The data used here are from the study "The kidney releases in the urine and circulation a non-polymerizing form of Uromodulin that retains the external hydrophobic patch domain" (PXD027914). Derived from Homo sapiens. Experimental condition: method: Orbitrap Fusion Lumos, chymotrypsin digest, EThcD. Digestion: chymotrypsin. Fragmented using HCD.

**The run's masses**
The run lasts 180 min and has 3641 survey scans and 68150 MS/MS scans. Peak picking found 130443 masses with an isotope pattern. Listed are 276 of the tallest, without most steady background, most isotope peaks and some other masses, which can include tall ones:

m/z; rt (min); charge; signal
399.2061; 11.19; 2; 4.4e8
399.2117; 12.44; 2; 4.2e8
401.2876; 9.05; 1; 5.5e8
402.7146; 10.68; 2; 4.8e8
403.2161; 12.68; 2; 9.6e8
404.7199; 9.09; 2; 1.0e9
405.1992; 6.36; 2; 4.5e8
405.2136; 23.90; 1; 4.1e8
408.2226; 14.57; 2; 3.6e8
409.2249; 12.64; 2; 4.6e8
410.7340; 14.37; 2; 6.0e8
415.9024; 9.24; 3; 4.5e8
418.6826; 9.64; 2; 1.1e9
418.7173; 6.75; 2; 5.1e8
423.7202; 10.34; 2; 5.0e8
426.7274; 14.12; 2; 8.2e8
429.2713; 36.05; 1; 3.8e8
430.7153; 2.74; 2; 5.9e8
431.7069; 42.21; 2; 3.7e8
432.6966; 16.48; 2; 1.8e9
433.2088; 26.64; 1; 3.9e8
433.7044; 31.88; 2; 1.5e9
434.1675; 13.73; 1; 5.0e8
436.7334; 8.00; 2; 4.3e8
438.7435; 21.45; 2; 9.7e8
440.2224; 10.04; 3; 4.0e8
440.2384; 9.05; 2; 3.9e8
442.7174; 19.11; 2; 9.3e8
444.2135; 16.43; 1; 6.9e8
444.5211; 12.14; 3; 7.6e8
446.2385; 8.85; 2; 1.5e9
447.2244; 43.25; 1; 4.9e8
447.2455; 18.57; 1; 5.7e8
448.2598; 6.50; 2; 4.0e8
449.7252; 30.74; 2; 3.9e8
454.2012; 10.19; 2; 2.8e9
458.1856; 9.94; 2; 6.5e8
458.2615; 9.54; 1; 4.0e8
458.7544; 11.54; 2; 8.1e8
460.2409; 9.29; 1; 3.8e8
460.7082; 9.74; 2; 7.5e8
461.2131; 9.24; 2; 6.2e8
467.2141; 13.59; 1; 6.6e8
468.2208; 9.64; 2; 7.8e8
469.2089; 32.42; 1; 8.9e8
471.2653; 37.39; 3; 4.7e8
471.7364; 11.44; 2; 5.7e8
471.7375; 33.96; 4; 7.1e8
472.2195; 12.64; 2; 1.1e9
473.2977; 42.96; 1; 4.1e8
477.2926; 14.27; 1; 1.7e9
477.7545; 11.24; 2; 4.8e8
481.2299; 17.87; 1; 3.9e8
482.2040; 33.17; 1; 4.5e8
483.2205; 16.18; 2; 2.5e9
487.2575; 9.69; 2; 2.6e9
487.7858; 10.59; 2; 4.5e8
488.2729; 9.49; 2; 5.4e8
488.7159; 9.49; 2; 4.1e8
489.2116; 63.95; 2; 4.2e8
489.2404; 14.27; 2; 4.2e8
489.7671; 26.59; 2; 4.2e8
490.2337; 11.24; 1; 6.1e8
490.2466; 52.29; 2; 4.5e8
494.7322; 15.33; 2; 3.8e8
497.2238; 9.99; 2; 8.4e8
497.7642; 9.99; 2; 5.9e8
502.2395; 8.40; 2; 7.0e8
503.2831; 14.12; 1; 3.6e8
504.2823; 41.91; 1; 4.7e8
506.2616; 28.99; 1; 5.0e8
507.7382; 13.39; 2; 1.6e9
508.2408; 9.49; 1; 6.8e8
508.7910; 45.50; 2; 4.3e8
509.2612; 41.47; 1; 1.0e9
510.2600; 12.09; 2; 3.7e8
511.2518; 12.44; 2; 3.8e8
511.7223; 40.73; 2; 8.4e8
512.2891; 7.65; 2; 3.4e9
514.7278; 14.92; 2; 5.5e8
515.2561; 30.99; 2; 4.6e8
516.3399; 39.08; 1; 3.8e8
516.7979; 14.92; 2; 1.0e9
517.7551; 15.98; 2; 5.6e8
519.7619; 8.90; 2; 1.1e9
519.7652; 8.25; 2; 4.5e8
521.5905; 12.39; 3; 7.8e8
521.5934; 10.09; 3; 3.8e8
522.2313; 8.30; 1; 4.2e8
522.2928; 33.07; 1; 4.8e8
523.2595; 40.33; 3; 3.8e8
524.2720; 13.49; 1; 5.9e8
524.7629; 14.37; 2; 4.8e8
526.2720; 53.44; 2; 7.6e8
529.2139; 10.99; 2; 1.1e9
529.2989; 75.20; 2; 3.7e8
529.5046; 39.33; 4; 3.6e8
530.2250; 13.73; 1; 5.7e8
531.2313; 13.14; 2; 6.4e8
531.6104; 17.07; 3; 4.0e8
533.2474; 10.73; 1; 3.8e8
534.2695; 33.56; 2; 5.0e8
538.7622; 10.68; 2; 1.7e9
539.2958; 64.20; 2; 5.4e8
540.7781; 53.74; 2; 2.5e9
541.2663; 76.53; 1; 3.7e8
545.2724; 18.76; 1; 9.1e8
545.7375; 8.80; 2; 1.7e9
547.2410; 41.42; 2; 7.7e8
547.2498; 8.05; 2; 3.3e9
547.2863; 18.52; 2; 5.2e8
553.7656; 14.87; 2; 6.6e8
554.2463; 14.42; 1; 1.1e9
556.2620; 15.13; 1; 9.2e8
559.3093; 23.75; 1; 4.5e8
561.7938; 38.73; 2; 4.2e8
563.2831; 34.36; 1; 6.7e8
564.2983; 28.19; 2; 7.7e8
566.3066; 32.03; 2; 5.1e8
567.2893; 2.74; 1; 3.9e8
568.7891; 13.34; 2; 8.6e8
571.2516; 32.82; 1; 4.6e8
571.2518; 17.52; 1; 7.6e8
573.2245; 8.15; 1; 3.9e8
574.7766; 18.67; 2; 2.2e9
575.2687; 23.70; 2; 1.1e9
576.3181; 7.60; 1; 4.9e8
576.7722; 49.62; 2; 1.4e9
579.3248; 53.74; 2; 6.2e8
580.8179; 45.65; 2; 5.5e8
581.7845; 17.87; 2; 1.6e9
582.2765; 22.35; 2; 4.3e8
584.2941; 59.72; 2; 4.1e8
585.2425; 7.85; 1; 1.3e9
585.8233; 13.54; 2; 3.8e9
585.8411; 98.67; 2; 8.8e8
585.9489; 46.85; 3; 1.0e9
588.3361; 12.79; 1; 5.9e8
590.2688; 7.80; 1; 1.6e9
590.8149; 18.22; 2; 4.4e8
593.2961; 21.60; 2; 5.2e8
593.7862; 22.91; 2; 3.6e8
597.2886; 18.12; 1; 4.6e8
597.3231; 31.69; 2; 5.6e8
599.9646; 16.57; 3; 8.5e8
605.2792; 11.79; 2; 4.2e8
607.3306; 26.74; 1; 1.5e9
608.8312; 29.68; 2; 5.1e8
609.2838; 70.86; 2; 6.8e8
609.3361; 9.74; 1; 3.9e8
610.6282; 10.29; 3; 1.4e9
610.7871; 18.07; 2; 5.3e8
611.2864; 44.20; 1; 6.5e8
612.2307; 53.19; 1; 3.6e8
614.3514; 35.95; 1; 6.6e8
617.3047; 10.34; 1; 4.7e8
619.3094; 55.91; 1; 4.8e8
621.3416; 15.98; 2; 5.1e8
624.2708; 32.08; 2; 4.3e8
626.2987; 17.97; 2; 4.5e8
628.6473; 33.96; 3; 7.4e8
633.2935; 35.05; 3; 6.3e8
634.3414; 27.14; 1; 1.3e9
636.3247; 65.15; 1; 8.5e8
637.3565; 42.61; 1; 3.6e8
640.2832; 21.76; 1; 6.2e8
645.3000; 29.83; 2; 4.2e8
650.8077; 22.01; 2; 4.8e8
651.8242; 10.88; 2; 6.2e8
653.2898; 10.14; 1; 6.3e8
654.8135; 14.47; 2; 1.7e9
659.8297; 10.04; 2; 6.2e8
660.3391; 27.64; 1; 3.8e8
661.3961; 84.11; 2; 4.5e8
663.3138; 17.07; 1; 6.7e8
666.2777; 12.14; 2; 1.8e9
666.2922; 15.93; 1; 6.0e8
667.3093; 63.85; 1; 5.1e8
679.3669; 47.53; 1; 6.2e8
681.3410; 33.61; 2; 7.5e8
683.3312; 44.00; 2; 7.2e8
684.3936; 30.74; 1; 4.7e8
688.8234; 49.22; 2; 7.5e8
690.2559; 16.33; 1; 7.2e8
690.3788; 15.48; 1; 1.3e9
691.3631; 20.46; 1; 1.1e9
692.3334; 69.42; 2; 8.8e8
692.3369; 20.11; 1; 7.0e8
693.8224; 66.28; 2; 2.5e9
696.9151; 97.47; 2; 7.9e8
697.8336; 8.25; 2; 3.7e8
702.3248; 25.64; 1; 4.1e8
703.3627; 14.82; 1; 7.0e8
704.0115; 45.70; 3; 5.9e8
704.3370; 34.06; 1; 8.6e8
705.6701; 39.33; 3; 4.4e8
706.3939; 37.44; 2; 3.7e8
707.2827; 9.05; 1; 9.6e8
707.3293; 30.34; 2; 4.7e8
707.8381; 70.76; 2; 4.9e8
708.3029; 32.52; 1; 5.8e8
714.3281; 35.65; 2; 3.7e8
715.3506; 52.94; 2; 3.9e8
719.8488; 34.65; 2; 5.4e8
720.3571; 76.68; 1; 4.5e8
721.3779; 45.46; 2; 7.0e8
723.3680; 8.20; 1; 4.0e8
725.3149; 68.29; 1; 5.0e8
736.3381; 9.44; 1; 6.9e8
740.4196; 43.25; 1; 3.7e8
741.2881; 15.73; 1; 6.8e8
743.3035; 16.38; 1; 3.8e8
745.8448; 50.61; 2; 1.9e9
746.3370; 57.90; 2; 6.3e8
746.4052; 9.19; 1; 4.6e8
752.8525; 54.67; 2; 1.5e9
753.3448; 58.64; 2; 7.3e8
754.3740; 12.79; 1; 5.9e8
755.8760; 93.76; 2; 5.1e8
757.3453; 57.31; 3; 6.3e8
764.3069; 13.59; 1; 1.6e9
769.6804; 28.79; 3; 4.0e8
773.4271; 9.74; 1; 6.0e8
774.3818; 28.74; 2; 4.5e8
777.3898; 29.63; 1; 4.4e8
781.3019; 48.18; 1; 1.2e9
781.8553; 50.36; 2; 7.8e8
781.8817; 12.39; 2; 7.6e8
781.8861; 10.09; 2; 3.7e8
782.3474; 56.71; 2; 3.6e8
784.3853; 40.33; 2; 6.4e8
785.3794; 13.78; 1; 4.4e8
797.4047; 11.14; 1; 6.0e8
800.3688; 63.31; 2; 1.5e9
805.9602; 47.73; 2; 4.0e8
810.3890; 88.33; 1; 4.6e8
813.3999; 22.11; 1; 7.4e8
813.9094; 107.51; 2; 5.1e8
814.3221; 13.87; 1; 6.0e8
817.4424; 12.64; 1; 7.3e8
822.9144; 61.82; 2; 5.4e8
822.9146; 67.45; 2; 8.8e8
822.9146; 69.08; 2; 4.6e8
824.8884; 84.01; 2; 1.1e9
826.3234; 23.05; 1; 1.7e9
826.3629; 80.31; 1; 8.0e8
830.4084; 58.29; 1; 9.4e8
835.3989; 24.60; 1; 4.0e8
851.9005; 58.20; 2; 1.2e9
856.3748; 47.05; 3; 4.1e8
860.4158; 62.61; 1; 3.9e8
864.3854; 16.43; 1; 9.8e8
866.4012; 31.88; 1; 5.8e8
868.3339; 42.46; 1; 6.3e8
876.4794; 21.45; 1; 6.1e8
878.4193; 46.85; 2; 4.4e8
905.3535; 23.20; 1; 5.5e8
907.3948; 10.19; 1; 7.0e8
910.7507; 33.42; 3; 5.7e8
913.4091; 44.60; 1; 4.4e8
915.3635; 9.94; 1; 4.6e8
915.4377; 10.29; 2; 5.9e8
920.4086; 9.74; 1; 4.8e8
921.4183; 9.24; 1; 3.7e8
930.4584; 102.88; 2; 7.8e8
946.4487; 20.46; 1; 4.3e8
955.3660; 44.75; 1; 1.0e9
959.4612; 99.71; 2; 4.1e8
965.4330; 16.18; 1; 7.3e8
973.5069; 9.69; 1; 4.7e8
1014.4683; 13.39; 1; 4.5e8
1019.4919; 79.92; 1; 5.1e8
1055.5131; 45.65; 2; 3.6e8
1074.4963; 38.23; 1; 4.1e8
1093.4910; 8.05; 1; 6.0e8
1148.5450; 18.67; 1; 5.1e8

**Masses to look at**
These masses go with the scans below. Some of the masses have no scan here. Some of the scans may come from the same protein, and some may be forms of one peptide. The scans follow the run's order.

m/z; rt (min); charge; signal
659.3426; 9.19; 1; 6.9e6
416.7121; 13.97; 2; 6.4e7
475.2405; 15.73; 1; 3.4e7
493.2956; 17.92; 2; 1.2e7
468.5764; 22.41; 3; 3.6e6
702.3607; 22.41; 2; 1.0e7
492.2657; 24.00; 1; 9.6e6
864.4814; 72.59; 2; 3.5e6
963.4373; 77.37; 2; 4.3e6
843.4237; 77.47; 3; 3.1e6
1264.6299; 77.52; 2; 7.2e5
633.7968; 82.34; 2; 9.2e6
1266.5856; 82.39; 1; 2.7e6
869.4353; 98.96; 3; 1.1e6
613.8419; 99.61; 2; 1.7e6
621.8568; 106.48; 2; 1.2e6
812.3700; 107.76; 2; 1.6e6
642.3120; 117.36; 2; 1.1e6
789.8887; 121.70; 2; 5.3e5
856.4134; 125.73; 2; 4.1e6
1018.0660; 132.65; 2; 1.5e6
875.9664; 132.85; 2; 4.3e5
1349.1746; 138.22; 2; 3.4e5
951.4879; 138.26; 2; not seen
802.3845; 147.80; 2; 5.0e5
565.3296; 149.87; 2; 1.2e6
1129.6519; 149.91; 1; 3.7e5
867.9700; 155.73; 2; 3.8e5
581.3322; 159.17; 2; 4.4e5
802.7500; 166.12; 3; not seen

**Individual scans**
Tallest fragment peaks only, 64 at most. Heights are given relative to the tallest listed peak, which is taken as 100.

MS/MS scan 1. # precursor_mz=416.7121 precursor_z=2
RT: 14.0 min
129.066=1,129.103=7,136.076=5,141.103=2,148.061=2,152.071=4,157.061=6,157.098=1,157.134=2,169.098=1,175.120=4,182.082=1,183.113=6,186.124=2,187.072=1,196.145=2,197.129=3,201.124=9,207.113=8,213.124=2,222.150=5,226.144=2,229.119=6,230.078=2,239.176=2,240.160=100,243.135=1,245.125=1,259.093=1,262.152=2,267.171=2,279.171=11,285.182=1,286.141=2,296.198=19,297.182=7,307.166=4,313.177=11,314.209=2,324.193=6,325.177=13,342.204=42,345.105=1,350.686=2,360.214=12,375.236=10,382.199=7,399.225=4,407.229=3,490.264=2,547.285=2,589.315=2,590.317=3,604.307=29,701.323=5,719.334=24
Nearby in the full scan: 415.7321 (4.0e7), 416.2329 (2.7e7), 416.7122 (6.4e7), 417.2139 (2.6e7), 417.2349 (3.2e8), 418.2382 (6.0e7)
Ranking: {"LDNDLSR": "90%", "LDGGDLSR": "5%"}
Annotated peaks, assuming the first:
175.120,y1
262.152,y2
375.236,y3
490.264,y4
604.307,y5
719.334,y6
229.119,b2
245.125,y2-17
701.323,y6-18
201.124,a2
345.105,internal-DND

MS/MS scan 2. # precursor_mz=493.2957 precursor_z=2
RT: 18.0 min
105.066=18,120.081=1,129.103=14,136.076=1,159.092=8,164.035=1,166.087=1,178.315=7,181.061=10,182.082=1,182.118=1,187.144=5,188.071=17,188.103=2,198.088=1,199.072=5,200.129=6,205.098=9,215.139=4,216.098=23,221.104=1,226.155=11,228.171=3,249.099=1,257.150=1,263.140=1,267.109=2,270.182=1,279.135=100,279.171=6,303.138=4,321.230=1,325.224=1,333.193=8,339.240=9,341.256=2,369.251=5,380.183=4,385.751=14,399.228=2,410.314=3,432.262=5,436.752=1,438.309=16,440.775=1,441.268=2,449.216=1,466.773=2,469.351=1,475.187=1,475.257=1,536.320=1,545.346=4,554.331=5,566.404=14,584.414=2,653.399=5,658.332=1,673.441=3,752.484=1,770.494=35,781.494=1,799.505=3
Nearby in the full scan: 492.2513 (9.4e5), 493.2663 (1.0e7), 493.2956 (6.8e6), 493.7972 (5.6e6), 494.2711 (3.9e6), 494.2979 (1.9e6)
Ranking: {"SQPKIVKW": "99%"}
Annotated peaks:
205.098,y1
333.193,y2
432.262,y3
545.346,y4
673.441,y5
770.494,y6
385.751,y6^2+
216.098,b2
554.331,b5
653.399,b6
781.494,b7
441.268,y7-17^2+
198.088,b2-18
199.072,b2-17
536.320,b5-18
188.103,a2
339.240,internal-PKI
341.256,internal-KIV
438.309,internal-PKIV
469.351,internal-KIVK
566.404,internal-PKIVK
159.092,imm. W

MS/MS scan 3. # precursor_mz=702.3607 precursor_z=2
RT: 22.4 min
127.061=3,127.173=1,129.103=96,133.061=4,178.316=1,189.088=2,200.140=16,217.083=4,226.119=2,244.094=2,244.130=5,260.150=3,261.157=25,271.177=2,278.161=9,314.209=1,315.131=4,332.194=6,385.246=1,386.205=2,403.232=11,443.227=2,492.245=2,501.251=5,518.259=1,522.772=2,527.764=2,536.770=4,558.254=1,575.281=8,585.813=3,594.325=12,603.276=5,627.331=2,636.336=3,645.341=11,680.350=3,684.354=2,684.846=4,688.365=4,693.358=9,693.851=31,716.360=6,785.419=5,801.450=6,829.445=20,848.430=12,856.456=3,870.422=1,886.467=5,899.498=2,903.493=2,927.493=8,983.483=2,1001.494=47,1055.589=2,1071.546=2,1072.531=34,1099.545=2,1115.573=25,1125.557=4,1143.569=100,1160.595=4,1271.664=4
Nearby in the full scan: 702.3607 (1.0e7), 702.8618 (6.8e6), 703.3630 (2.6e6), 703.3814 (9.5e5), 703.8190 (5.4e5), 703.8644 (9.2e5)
Ranking: {"TDTERLIGDAAKN": "99%"}
Annotated peaks:
133.061,y1
261.157,y2
332.194,y3
403.232,y4
518.259,y5
575.281,y6
688.365,y7
801.450,y8
594.325,y11^2+
217.083,b2
603.276,b5
716.360,b6
829.445,b7
886.467,b8
1001.494,b9
501.251,b9^2+
1072.531,b10
536.770,b10^2+
1143.569,b11
1271.664,b12
636.336,b12^2+
244.130,y2-17
386.205,y4-17
558.254,y6-17
585.813,y11-17^2+
983.483,b9-18
492.245,b9-18^2+
527.764,b10-18^2+
1125.557,b11-18
627.331,b12-18^2+
189.088,a2
1115.573,a11
693.358,p-18^2+
693.851,p-17^2+
200.140,internal-AK
244.094,internal-GDA
271.177,internal-AAK
315.131,internal-GDAA

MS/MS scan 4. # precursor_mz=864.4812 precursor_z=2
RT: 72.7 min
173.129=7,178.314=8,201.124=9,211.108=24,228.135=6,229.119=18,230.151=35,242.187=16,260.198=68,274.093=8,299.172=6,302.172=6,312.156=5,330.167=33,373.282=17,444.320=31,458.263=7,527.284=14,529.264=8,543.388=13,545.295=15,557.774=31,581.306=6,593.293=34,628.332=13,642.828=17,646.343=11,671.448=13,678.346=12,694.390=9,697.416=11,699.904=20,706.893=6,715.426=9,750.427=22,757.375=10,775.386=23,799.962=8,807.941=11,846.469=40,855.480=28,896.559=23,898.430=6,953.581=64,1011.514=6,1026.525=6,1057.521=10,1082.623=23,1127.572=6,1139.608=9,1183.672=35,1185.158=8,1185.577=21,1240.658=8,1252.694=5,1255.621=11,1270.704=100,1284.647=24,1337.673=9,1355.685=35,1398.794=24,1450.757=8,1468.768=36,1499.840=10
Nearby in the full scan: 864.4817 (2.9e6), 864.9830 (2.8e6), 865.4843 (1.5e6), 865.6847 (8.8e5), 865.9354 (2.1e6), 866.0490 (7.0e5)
Ranking: {"[Acetyl]-SVTKSTEGPQGAVAIKL": "99%"}
Annotated peaks:
260.198,y2
373.282,y3
444.320,y4
543.388,y5
671.448,y7
896.559,y9
953.581,y10
1082.623,y11
1183.672,y12
1270.704,y13
1398.794,y14
699.904,y14^2+
1499.840,y15
750.427,y15^2+
799.962,y16^2+
229.119,b2
330.167,b3
458.263,b4
545.295,b5
646.343,b6
775.386,b7
1057.521,b10
529.264,b10^2+
557.774,b11^2+
1185.577,b12
593.293,b12^2+
1284.647,b13
642.828,b13^2+
1355.685,b14
678.346,b14^2+
1468.768,b15
242.187,y2-18
1252.694,y13-18
211.108,b2-18
312.156,b3-18
527.284,b5-18
628.332,b6-18
757.375,b7-18
1337.673,b14-18
1450.757,b15-18
201.124,a2
302.172,a3
855.480,p-18^2+
228.135,internal-GAV
230.151,internal-TK
299.172,internal-GAVA

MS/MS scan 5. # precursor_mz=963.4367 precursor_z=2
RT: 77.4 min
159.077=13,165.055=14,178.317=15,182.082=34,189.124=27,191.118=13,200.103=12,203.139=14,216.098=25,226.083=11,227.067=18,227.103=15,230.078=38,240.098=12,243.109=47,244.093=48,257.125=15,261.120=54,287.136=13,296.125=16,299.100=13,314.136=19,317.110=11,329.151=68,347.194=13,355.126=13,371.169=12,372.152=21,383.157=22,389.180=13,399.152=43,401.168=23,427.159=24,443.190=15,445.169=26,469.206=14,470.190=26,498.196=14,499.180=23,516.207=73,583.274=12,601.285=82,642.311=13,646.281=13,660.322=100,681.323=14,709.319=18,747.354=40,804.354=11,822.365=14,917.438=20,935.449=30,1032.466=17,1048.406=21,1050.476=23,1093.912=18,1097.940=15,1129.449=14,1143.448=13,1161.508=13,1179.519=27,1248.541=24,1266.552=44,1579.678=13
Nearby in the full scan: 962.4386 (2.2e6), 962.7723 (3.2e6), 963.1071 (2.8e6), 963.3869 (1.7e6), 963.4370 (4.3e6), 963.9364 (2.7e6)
Ranking: {"ENKDSTFLDESPSESAGL": "90%"}
Annotated peaks:
189.124,y2
347.194,y4
660.322,y7
747.354,y8
244.093,b2
822.365,b7
935.449,b8
1050.476,b9
1179.519,b10
1266.552,b11
1579.678,b14
642.311,y7-18
226.083,b2-18
227.067,b2-17
469.206,b4-18
470.190,b4-17
804.354,b7-18
917.438,b8-18
1032.466,b9-18
1161.508,b10-18
1248.541,b11-18
216.098,a2
296.125,internal-ESP-18
314.136,internal-ESP
401.168,internal-ESPS

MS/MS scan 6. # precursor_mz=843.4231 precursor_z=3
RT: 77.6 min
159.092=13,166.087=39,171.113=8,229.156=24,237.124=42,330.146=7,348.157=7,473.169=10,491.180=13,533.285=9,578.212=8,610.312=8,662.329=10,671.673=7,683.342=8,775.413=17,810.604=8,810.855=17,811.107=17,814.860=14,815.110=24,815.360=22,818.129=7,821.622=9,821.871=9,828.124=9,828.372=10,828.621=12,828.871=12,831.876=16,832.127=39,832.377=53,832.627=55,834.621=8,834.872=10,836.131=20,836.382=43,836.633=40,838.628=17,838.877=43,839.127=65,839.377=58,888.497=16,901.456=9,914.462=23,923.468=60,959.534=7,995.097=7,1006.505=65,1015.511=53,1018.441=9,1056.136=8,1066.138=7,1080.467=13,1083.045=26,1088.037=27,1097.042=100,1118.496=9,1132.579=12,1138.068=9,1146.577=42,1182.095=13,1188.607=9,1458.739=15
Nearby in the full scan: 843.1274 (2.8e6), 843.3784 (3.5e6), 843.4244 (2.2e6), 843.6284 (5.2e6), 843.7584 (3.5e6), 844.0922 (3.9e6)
Ranking: {"[Gln->pyro-Glu]-QHGKVEIIANDQGNRTTPSYVAF": "99%"}
Annotated peaks:
166.087,y1
237.124,y2
683.342,y6
533.285,b5
662.329,b6
775.413,b7
888.497,b8
959.534,b9
1188.607,b11
923.468,b17^2+
1015.511,b19^2+
1097.042,b20^2+
1146.577,b21^2+
1182.095,b22^2+
914.462,b17-18^2+
1006.505,b19-18^2+
1088.037,b20-18^2+
1138.068,b21-17^2+
330.146,internal-PSY-18
348.157,internal-PSY

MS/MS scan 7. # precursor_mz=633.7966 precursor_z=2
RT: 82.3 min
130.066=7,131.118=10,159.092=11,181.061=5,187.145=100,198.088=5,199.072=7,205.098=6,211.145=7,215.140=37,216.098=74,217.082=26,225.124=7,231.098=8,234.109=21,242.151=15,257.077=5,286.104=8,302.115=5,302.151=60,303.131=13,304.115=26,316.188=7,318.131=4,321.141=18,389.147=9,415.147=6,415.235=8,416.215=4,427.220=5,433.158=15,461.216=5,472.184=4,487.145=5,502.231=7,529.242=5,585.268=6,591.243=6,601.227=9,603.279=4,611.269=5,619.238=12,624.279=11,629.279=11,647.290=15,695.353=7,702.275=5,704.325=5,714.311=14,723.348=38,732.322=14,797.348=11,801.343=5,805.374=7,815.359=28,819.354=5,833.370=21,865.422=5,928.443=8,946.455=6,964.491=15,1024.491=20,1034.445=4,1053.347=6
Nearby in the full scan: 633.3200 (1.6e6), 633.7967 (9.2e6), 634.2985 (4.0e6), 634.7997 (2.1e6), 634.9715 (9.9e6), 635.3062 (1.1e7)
Ranking: {"TITESDWLSQS": "99%"}
Annotated peaks:
234.109,y2
321.141,y3
215.140,b2
316.188,b3
647.290,b6
833.370,b7
946.455,b8
216.098,y2-18
217.082,y2-17
303.131,y3-18
304.115,y3-17
416.215,y4-18
603.279,y5-17
1034.445,y9-18
427.220,b4-18
629.279,b6-18
815.359,b7-18
928.443,b8-18
187.145,a2
805.374,a7
231.098,internal-TE
302.115,internal-DW
318.131,internal-TES
389.147,internal-SDW
433.158,internal-TESD
502.231,internal-SDWL
159.092,imm. W

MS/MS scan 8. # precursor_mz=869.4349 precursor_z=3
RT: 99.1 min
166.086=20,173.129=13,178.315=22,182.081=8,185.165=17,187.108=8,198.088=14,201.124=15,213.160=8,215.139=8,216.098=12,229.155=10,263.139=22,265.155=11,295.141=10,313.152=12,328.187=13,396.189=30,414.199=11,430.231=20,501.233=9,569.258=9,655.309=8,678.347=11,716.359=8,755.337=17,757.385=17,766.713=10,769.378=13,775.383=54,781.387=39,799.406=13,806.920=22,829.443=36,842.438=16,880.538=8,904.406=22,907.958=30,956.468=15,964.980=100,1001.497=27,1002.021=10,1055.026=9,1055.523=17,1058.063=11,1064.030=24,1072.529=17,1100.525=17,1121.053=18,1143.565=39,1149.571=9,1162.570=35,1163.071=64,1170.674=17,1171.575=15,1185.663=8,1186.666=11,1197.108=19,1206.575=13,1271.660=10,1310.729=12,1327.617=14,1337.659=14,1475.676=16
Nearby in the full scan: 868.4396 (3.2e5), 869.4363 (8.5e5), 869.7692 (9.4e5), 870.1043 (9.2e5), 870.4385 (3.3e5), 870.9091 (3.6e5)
Against scan 3, this peptide measures about 1202.58 Da heavier. Shared peaks include that scan's b6, b7, b9, b10, b11 and b12.
Ranking: {"TDTERLIGDAAKNQVAMNPTNTVF": "99%"}
Annotated peaks:
166.086,y1
265.155,y2
678.347,y6
716.359,b6
829.443,b7
1001.497,b9
1072.529,b10
1143.565,b11
1271.660,b12
757.385,b14^2+
806.920,b15^2+
842.438,b16^2+
907.958,b17^2+
964.980,b18^2+
1064.030,b20^2+
1121.053,b21^2+
1171.575,b22^2+
956.468,b18-17^2+
1055.026,b20-18^2+
1055.523,b20-17^2+
1162.570,b22-18^2+
1163.071,b22-17^2+
173.129,internal-TV-28
198.088,internal-TN-18
201.124,internal-TV
216.098,internal-TN
295.141,internal-NPT-18
313.152,internal-NPT
414.199,internal-PTNT

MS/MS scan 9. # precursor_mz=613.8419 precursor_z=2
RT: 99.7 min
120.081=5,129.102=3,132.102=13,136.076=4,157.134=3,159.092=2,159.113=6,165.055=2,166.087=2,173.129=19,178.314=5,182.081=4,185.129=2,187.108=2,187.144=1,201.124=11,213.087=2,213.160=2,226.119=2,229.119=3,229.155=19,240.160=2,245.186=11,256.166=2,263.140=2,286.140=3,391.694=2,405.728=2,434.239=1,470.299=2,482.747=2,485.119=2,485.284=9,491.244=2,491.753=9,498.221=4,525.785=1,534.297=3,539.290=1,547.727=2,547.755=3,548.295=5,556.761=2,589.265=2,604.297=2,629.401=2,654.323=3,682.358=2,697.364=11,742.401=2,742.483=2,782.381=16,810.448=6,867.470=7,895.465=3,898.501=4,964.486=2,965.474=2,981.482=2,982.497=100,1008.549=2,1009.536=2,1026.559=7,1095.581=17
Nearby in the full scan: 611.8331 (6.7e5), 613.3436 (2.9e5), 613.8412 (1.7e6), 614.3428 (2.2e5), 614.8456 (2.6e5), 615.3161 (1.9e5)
Ranking: {"SLQRPDLGDLL": "98%"}
Annotated peaks:
132.102,y1
245.186,y2
742.401,y7
898.501,y8
1026.559,y9
201.124,b2
485.284,b4
697.364,b6
810.448,b7
405.728,b7^2+
867.470,b8
434.239,b8^2+
982.497,b9
491.753,b9^2+
1095.581,b10
548.295,b10^2+
1008.549,y9-18
1009.536,y9-17
964.486,b9-18
965.474,b9-17
482.747,b9-18^2+
539.290,b10-18^2+
173.129,a2
213.087,internal-PD
229.119,internal-DL
286.140,internal-DLG
498.221,internal-PDLGD

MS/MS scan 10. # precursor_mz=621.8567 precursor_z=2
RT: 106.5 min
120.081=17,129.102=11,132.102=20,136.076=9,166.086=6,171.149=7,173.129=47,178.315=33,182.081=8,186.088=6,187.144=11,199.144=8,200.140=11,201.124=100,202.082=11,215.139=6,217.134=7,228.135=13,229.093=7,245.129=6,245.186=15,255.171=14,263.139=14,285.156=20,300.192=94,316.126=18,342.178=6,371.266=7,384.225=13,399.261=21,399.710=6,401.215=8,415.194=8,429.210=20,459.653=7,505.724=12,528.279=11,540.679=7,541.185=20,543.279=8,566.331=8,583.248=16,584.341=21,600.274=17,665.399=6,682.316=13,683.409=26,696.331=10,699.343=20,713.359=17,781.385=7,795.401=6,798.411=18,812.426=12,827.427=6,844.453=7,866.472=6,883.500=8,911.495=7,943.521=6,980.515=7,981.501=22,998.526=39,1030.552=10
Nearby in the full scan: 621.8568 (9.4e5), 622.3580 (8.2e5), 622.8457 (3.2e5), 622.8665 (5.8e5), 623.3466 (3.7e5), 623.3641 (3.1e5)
Ranking: {"SLVVGQVSNNLL": "99%"}
Annotated peaks:
132.102,y1
245.186,y2
844.453,y8
943.521,y9
201.124,b2
300.192,b3
399.261,b4
584.341,b6
683.409,b7
998.526,b10
543.279,y5-17
827.427,y8-17
566.331,b6-18
665.399,b7-18
866.472,b9-18
980.515,b10-18
981.501,b10-17
173.129,a2
371.266,a4
171.149,internal-VV-28
186.088,internal-GQ
199.144,internal-VV
200.140,internal-QV-28
202.082,internal-SN
228.135,internal-QV
229.093,internal-NN
285.156,internal-VGQ
316.126,internal-SNN
342.178,internal-NNL
384.225,internal-VVGQ
415.194,internal-VSNN
429.210,internal-QVSN

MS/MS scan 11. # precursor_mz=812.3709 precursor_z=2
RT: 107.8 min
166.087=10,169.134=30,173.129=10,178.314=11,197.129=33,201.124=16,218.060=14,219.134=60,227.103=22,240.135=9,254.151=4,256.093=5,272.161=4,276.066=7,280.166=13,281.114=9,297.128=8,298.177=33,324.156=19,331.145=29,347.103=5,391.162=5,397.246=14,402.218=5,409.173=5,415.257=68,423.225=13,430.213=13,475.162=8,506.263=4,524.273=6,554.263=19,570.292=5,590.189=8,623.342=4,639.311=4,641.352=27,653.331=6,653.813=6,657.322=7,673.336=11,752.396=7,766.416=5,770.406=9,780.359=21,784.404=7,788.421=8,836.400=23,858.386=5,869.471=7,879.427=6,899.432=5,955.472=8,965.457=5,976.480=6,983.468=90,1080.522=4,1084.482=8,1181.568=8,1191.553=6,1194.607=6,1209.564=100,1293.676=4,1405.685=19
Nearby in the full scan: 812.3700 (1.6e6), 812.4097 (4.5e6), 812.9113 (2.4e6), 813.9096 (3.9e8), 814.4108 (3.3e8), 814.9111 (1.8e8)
Ranking: {"SLAEQQLVDC[Carbamidomethyl]AQDF": "90%"}
Annotated peaks:
166.087,y1
281.114,y2
409.173,y3
201.124,b2
272.161,b3
657.322,b6
770.406,b7
869.471,b8
391.162,y3-18
254.151,b3-18
639.311,b6-18
752.396,b7-18
173.129,a2

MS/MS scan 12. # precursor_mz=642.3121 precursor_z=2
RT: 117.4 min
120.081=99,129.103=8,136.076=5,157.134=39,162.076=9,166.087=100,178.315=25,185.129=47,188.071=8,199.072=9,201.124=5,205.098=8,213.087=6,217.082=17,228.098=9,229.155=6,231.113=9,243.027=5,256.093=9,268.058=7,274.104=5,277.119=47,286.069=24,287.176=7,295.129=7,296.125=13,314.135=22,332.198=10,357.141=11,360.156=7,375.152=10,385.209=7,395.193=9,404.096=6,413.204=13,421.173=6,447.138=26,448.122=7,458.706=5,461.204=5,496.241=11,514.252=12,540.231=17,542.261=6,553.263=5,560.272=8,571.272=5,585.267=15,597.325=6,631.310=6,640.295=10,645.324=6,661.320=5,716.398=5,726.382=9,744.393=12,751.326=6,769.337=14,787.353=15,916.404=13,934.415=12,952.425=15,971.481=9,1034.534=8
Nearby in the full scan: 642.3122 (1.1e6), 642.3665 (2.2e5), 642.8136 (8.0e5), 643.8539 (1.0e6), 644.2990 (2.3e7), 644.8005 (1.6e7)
Ranking: {"AIFPDTVTGSEF": "99%"}
Annotated peaks:
166.087,y1
295.129,y2
540.231,y5
952.425,y9
185.129,b2
332.198,b3
645.324,b6
744.393,b7
277.119,y2-18
421.173,y4-18
934.415,y9-18
726.382,b7-18
971.481,b10-18
157.134,a2
716.398,a7
199.072,internal-DT-18
201.124,internal-TV
213.087,internal-PD
217.082,internal-DT
256.093,internal-GSE-18
274.104,internal-GSE
296.125,internal-PDT-18
314.135,internal-PDT
360.156,internal-FPD
375.152,internal-TGSE
413.204,internal-PDTV
461.204,internal-FPDT
514.252,internal-PDTVT
571.272,internal-PDTVTG
120.081,imm. F

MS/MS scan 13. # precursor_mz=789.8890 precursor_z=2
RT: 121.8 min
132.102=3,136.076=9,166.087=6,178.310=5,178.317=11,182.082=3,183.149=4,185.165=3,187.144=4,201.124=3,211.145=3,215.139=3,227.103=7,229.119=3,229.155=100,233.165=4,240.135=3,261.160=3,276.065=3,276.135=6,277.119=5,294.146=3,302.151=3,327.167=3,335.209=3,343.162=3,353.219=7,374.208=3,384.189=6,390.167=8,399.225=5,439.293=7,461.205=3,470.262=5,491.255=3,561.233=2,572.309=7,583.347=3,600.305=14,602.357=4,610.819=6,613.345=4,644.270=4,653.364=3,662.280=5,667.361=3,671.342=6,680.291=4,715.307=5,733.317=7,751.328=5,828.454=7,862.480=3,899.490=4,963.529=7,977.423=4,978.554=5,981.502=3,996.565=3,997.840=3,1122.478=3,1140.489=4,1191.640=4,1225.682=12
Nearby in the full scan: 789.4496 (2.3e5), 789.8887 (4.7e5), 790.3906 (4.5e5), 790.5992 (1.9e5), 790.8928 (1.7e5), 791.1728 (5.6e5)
Ranking: {"ATTADGYAPEYPLPL": "90%"}
Annotated peaks:
132.102,y1
229.155,y2
439.293,y4
602.357,y5
828.454,y7
899.490,y8
680.291,b7
751.328,b8
977.423,b10
1140.489,b11
211.145,y2-18
327.167,b4-18
662.280,b7-18
733.317,b8-18
1122.478,b11-18
227.103,internal-PE
374.208,internal-YPL
390.167,internal-PEY
461.205,internal-YAPE
600.305,internal-PEYPL
136.076,imm. Y

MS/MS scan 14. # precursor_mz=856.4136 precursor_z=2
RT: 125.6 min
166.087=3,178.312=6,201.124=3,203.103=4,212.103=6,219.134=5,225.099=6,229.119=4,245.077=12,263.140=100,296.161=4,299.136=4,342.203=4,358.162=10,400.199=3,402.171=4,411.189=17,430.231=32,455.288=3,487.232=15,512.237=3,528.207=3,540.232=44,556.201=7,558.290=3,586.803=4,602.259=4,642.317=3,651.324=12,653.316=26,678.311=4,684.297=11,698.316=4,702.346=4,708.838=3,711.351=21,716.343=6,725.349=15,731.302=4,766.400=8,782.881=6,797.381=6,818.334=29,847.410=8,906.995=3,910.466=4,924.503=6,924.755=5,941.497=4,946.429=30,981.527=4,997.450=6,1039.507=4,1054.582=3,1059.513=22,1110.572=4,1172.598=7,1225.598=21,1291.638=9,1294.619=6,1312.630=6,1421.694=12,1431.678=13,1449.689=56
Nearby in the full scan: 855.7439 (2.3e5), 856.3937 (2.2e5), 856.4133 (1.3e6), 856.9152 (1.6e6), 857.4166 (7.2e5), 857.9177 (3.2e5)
Ranking: {"[Gln->pyro-Glu]-QALDELLKSEDSHPF": "99%"}
Annotated peaks:
166.087,y1
263.140,y2
400.199,y3
487.232,y4
602.259,y5
731.302,y6
818.334,y7
946.429,y8
1059.513,y9
1172.598,y10
586.803,y10^2+
651.324,y11^2+
708.838,y12^2+
296.161,b3
411.189,b4
540.232,b5
653.316,b6
766.400,b7
981.527,b9
1110.572,b10
1225.598,b11
1312.630,b12
1449.689,b13
725.349,b13^2+
642.317,y11-18^2+
1294.619,b12-18
1431.678,b13-18
716.343,b13-18^2+
512.237,a5
1421.694,a13
847.410,p-18^2+
201.124,internal-LD-28
225.099,internal-SH
229.119,internal-LD
245.077,internal-DE
358.162,internal-LDE

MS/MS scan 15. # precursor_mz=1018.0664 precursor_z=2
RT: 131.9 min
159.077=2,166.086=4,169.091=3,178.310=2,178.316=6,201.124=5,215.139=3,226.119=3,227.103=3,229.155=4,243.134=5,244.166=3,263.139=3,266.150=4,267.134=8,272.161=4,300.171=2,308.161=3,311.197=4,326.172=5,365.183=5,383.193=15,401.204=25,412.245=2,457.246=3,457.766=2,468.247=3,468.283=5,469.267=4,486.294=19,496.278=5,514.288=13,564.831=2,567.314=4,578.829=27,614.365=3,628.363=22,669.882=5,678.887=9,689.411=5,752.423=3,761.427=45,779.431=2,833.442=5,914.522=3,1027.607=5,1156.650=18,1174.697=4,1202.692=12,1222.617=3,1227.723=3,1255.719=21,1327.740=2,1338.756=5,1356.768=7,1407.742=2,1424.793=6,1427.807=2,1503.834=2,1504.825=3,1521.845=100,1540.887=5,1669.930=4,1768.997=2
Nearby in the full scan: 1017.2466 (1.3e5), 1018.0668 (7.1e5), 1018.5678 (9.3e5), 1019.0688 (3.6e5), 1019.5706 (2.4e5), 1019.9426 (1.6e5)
Ranking: {"ELTGIPPAPR[Methyl]GVPQIEVTF": "85%"}
Annotated peaks:
166.086,y1
267.134,y2
833.442,y7
1327.740,y12
1424.793,y13
1521.845,y14
761.427,y14^2+
243.134,b2
401.204,b4
514.288,b5
779.431,b8
1202.692,b12
1427.807,b14
1540.887,b15
1669.930,b16
1768.997,b17
1503.834,y14-18
1504.825,y14-17
752.423,y14-18^2+
326.172,b3-18
383.193,b4-18
496.278,b5-18
215.139,a2
486.294,a5
1174.697,a12
159.077,internal-TG
201.124,internal-VT
226.119,internal-PQ
266.150,internal-PPA
272.161,internal-LTG
468.247,internal-PQIE
567.314,internal-PQIEV

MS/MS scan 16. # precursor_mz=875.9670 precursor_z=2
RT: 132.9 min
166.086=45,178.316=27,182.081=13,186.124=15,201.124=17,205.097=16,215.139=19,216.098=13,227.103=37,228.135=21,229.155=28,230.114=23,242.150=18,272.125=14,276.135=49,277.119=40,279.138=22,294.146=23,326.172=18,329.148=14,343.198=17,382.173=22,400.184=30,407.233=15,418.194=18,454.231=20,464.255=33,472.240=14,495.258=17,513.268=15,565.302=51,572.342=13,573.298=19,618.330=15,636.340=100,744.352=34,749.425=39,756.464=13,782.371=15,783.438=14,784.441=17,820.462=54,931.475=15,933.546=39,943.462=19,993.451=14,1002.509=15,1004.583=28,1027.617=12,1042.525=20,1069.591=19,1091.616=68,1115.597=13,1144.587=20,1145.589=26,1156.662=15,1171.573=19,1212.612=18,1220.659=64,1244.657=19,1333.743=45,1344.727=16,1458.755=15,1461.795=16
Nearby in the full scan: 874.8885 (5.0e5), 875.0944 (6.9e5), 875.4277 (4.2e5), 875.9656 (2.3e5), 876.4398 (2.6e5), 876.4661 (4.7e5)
Ranking: {"STTGALESAIAIATGKM[Oxidation]L": "99%"}
Annotated peaks:
279.138,y2
407.233,y3
464.255,y4
565.302,y5
636.340,y6
749.425,y7
820.462,y8
933.546,y9
1004.583,y10
1091.616,y11
1220.659,y12
1333.743,y13
1461.795,y15
418.194,b5
931.475,b10
1002.509,b11
1115.597,b12
215.139,y2-64
572.342,y6-64
618.330,y6-18
756.464,y8-64
1027.617,y11-64
1156.662,y12-64
272.125,b3-18
329.148,b4-18
400.184,b5-18
513.268,b6-18
186.124,internal-GK
230.114,internal-TGA
242.150,internal-GAL
343.198,internal-TGAL

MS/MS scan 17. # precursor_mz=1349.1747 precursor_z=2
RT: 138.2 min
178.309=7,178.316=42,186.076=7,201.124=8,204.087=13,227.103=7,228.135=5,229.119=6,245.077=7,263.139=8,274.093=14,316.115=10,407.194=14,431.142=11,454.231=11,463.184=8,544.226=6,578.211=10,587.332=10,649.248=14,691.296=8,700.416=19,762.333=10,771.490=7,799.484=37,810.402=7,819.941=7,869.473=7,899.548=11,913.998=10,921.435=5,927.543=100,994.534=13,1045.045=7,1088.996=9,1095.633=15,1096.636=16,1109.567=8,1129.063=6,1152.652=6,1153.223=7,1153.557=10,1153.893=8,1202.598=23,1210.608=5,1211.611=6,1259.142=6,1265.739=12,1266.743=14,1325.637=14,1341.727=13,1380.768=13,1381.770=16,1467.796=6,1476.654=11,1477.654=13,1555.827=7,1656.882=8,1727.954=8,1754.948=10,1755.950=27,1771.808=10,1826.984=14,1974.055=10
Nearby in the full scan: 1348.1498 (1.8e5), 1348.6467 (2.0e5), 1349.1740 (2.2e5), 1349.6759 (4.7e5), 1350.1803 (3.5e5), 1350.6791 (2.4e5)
Ranking: {"FPRSVIVQPAGLN[Deamidated]SSTVAFDEADIY": "90%"}
Annotated peaks:
587.332,b5
700.416,b6
799.484,b7
927.543,b8
1095.633,b10
1152.652,b11
1265.739,b12
1380.768,b13
1467.796,b14
1754.948,b17
771.490,a7
899.548,a8
316.115,internal-DEA
431.142,internal-DEAD
454.231,internal-PAGLN[Deamidated]
463.184,internal-AFDE
1096.636,b10 isotope
1266.743,b12 isotope
1381.770,b13 isotope

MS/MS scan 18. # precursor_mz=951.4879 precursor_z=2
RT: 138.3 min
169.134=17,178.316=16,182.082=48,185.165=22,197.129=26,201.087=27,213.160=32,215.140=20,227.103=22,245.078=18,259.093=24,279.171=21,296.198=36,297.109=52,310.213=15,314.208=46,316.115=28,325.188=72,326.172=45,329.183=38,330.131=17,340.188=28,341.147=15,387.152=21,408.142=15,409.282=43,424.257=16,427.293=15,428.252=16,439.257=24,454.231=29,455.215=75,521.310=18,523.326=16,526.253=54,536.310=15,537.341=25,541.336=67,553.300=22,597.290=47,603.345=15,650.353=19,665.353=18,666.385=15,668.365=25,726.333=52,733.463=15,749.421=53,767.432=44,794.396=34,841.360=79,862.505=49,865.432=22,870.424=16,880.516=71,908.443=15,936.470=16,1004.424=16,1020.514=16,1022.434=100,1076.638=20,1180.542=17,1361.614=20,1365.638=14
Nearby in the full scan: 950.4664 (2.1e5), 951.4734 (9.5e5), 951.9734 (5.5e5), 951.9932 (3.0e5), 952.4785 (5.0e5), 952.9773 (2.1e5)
Ranking: {"VLPVQPVSSIEEQGC[Carbamidomethyl]LF": "90%"}
Annotated peaks:
279.171,y2
1365.638,y12
213.160,b2
310.213,b3
409.282,b4
537.341,b5
733.463,b7
185.165,a2

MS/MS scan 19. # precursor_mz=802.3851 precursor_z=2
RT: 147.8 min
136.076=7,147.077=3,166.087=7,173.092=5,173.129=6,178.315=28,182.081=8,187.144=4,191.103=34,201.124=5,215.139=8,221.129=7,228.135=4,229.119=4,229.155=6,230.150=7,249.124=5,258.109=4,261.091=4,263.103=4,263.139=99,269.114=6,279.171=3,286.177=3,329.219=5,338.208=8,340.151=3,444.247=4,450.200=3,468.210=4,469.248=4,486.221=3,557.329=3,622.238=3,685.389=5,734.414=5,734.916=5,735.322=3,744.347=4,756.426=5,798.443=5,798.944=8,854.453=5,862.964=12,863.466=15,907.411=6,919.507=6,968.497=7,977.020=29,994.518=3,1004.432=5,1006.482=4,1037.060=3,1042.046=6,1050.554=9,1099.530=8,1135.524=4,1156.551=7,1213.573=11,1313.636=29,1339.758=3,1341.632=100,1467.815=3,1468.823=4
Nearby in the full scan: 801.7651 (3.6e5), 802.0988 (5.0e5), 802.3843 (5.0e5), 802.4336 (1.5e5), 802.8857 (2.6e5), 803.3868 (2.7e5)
Ranking: {"[Gln->pyro-Glu]-QLIMEVRDMGGQPF": "99%"}
Annotated peaks:
166.087,y1
263.139,y2
907.411,y8
1006.482,y9
1135.524,y10
338.208,b3
469.248,b4
968.497,b8
1099.530,b9
1156.551,b10
1213.573,b11
1341.632,b12
1313.636,a12
201.124,internal-EV-28
229.119,internal-EV
261.091,internal-ME

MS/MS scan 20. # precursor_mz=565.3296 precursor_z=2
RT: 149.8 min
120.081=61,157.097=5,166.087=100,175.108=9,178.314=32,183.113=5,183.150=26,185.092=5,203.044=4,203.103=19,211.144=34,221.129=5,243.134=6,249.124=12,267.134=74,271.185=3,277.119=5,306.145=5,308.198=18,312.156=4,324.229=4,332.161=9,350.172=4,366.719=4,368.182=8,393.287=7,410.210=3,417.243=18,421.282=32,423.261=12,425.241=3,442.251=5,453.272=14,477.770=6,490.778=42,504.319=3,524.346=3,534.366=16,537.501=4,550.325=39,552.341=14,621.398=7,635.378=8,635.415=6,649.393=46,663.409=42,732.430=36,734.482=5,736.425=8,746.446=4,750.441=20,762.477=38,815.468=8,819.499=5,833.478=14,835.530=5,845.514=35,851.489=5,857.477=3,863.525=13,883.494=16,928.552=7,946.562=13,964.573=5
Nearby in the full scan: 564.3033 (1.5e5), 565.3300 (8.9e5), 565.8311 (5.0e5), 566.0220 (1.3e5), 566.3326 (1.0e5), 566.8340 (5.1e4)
Ranking: {"IPPLLEVTTF": "99%"}
Annotated peaks:
166.087,y1
267.134,y2
368.182,y3
211.144,b2
308.198,b3
421.282,b4
534.366,b5
663.409,b6
762.477,b7
863.525,b8
964.573,b9
249.124,y2-18
350.172,y3-18
845.514,b8-18
946.562,b9-18
183.150,a2
393.287,a4
635.415,a6
734.482,a7
835.530,a8
175.108,internal-TT-28
185.092,internal-TT-18
203.103,internal-TT
243.134,internal-LE
324.229,internal-PLL
453.272,internal-PLLE
550.325,internal-PPLLE
552.341,internal-PLLEV
649.393,internal-PPLLEV
120.081,imm. F

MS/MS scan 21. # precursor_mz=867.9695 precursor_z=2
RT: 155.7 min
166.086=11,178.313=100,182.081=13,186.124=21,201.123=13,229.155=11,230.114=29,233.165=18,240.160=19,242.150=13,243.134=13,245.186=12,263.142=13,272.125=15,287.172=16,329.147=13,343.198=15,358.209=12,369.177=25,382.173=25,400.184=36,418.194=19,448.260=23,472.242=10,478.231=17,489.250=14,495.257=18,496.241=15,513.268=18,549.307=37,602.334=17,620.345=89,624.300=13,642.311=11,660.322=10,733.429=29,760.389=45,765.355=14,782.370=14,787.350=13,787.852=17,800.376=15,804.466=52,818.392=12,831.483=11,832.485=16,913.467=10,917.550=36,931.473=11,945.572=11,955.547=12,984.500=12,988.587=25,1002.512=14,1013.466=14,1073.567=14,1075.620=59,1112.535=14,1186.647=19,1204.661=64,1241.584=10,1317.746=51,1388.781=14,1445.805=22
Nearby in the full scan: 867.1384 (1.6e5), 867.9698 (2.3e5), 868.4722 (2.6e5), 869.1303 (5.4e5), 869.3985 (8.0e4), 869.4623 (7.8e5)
Against scan 16, the neutral mass is about 15.99 Da lighter. The peaks in common include scan 16's b5, b10 and b11. Shifted by that mass: that scan's y2 to 263.142, y4 to 448.260, y5 to 549.307, y6 to 620.345, y7 to 733.429.
Ranking: {"STTGALESAIAIATGKML": "99%"}
Annotated peaks:
263.142,y2
448.260,y4
549.307,y5
620.345,y6
733.429,y7
804.466,y8
917.550,y9
988.587,y10
1075.620,y11
1204.661,y12
1317.746,y13
1388.781,y14
1445.805,y15
418.194,b5
660.322,b7
818.392,b9
931.473,b10
1002.512,b11
602.334,y6-18
272.125,b3-18
329.147,b4-18
400.184,b5-18
513.268,b6-18
642.311,b7-18
800.376,b9-18
913.467,b10-18
984.500,b11-18
186.124,internal-GK
230.114,internal-TGA
242.150,internal-GAL
243.134,internal-LE
287.172,internal-TGK
343.198,internal-TGAL
358.209,internal-ATGK

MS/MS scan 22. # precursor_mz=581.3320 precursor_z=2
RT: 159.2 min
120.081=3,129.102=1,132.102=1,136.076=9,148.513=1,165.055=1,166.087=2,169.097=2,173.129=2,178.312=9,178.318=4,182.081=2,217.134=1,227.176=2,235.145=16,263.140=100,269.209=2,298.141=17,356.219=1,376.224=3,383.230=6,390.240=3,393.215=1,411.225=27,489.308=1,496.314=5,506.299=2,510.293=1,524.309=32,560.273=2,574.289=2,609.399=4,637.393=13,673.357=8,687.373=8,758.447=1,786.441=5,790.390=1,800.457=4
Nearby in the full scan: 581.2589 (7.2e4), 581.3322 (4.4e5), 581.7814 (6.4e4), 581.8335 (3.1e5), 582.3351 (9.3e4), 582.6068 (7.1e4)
Ranking: {"YVPAEIIIPF": "80%", "LGEM[Oxidation]ILLLPF": "5%"}
Annotated peaks, assuming the first:
166.087,y1
376.224,y3
489.308,y4
263.140,b2
560.273,b5
673.357,b6
786.441,b7
235.145,a2
758.447,a7
169.097,internal-PA
227.176,internal-II
298.141,internal-PAE
356.219,internal-EII
411.225,internal-PAEI
524.309,internal-PAEII
637.393,internal-PAEIII
120.081,imm. F
136.076,imm. Y

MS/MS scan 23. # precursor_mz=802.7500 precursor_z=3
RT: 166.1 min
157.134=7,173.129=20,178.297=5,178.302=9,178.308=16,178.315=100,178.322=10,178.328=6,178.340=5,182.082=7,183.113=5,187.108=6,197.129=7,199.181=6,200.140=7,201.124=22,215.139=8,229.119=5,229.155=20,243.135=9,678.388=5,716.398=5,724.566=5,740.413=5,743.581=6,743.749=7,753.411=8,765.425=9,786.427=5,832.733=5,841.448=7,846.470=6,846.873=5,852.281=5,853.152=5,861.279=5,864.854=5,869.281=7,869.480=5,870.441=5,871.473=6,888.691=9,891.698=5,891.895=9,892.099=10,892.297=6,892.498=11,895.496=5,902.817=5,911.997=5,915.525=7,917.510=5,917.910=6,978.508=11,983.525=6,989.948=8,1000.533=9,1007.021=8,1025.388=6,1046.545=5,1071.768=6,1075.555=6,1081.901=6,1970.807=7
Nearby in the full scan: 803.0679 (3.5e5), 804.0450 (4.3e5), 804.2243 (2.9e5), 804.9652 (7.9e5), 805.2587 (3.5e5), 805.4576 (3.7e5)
Ranking: unassigned

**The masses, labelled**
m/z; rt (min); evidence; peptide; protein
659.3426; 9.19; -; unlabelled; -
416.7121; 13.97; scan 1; LDNDLSR; -
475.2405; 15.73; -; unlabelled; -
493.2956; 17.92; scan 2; SQPKIVKW; B2M
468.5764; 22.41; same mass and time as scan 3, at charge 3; TDTERLIGDAAKN; HSPA8 (or a close relative)
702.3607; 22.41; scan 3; TDTERLIGDAAKN; HSPA8 (or a close relative)
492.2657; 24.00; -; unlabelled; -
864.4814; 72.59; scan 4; [Acetyl]-SVTKSTEGPQGAVAIKL; SLC36A2
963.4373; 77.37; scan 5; ENKDSTFLDESPSESAGL; SLC36A2
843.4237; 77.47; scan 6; [Gln->pyro-Glu]-QHGKVEIIANDQGNRTTPSYVAF; HSPA8 (or a close relative)
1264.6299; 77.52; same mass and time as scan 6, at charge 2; [Gln->pyro-Glu]-QHGKVEIIANDQGNRTTPSYVAF; HSPA8 (or a close relative)
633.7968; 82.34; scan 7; TITESDWLSQS; -
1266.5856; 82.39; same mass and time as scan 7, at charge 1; TITESDWLSQS; -
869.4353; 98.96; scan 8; TDTERLIGDAAKNQVAMNPTNTVF; HSPA8
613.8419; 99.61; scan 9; SLQRPDLGDLL; -
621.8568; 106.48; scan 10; SLVVGQVSNNLL; TMEM106A
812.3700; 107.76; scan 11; SLAEQQLVDC[Carbamidomethyl]AQDF; CTSH
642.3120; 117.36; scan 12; AIFPDTVTGSEF; EPHA7
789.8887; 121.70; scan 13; ATTADGYAPEYPLPL; DSC1, a contaminant
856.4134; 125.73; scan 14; [Gln->pyro-Glu]-QALDELLKSEDSHPF; SLC36A2
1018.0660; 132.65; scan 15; ELTGIPPAPR[Methyl]GVPQIEVTF; HSPA8
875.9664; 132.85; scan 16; STTGALESAIAIATGKM[Oxidation]L; CTSH
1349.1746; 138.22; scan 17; FPRSVIVQPAGLN[Deamidated]SSTVAFDEADIY; TMEM106A
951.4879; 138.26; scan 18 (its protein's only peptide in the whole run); VLPVQPVSSIEEQGC[Carbamidomethyl]LF; TOR1AIP2 (rests on one peptide)
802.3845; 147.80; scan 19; [Gln->pyro-Glu]-QLIMEVRDMGGQPF; DSC1, a contaminant
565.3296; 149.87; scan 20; IPPLLEVTTF; SLC36A2 (or a close relative)
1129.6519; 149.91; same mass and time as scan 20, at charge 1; IPPLLEVTTF; SLC36A2 (or a close relative)
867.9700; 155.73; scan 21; STTGALESAIAIATGKML; CTSH
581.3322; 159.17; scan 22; YVPAEIIIPF (uncertain); SLC36A2 (or a close relative), if the peptide is right
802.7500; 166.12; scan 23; unlabelled; -

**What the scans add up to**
- Scans 3, 6, 8 and 15: 4 peptides of Heat shock cognate 71 kDa protein (HSPA8, P11142). These scans cover residues 22-68 and 460-478 of its 646 residues. 2 of the peptides could also come from a close relative.
- Scans 4, 5, 14 and 20: 4 peptides of Proton-coupled amino acid transporter 2 (SLC36A2, Q495M3). These scans cover residues 2-18, 31-48, 422-431 and 461-475 of its 483 residues. 1 of the peptides could also come from a close relative. Scan 22 may belong here too.
- Scans 10 and 17: 2 peptides of Transmembrane protein 106A (TMEM106A, Q96A25). These scans cover residues 115-139 and 169-180 of its 262 residues.
- Scans 11, 16 and 21: 2 peptides of Pro-cathepsin H (CTSH, P09668). These scans cover residues 145-176 of its 335 residues.
- Scans 13 and 19: 2 peptides of Desmocollin-1 (DSC1, Q08554), a common contaminant. These scans cover residues 214-228 and 319-332 of its 894 residues.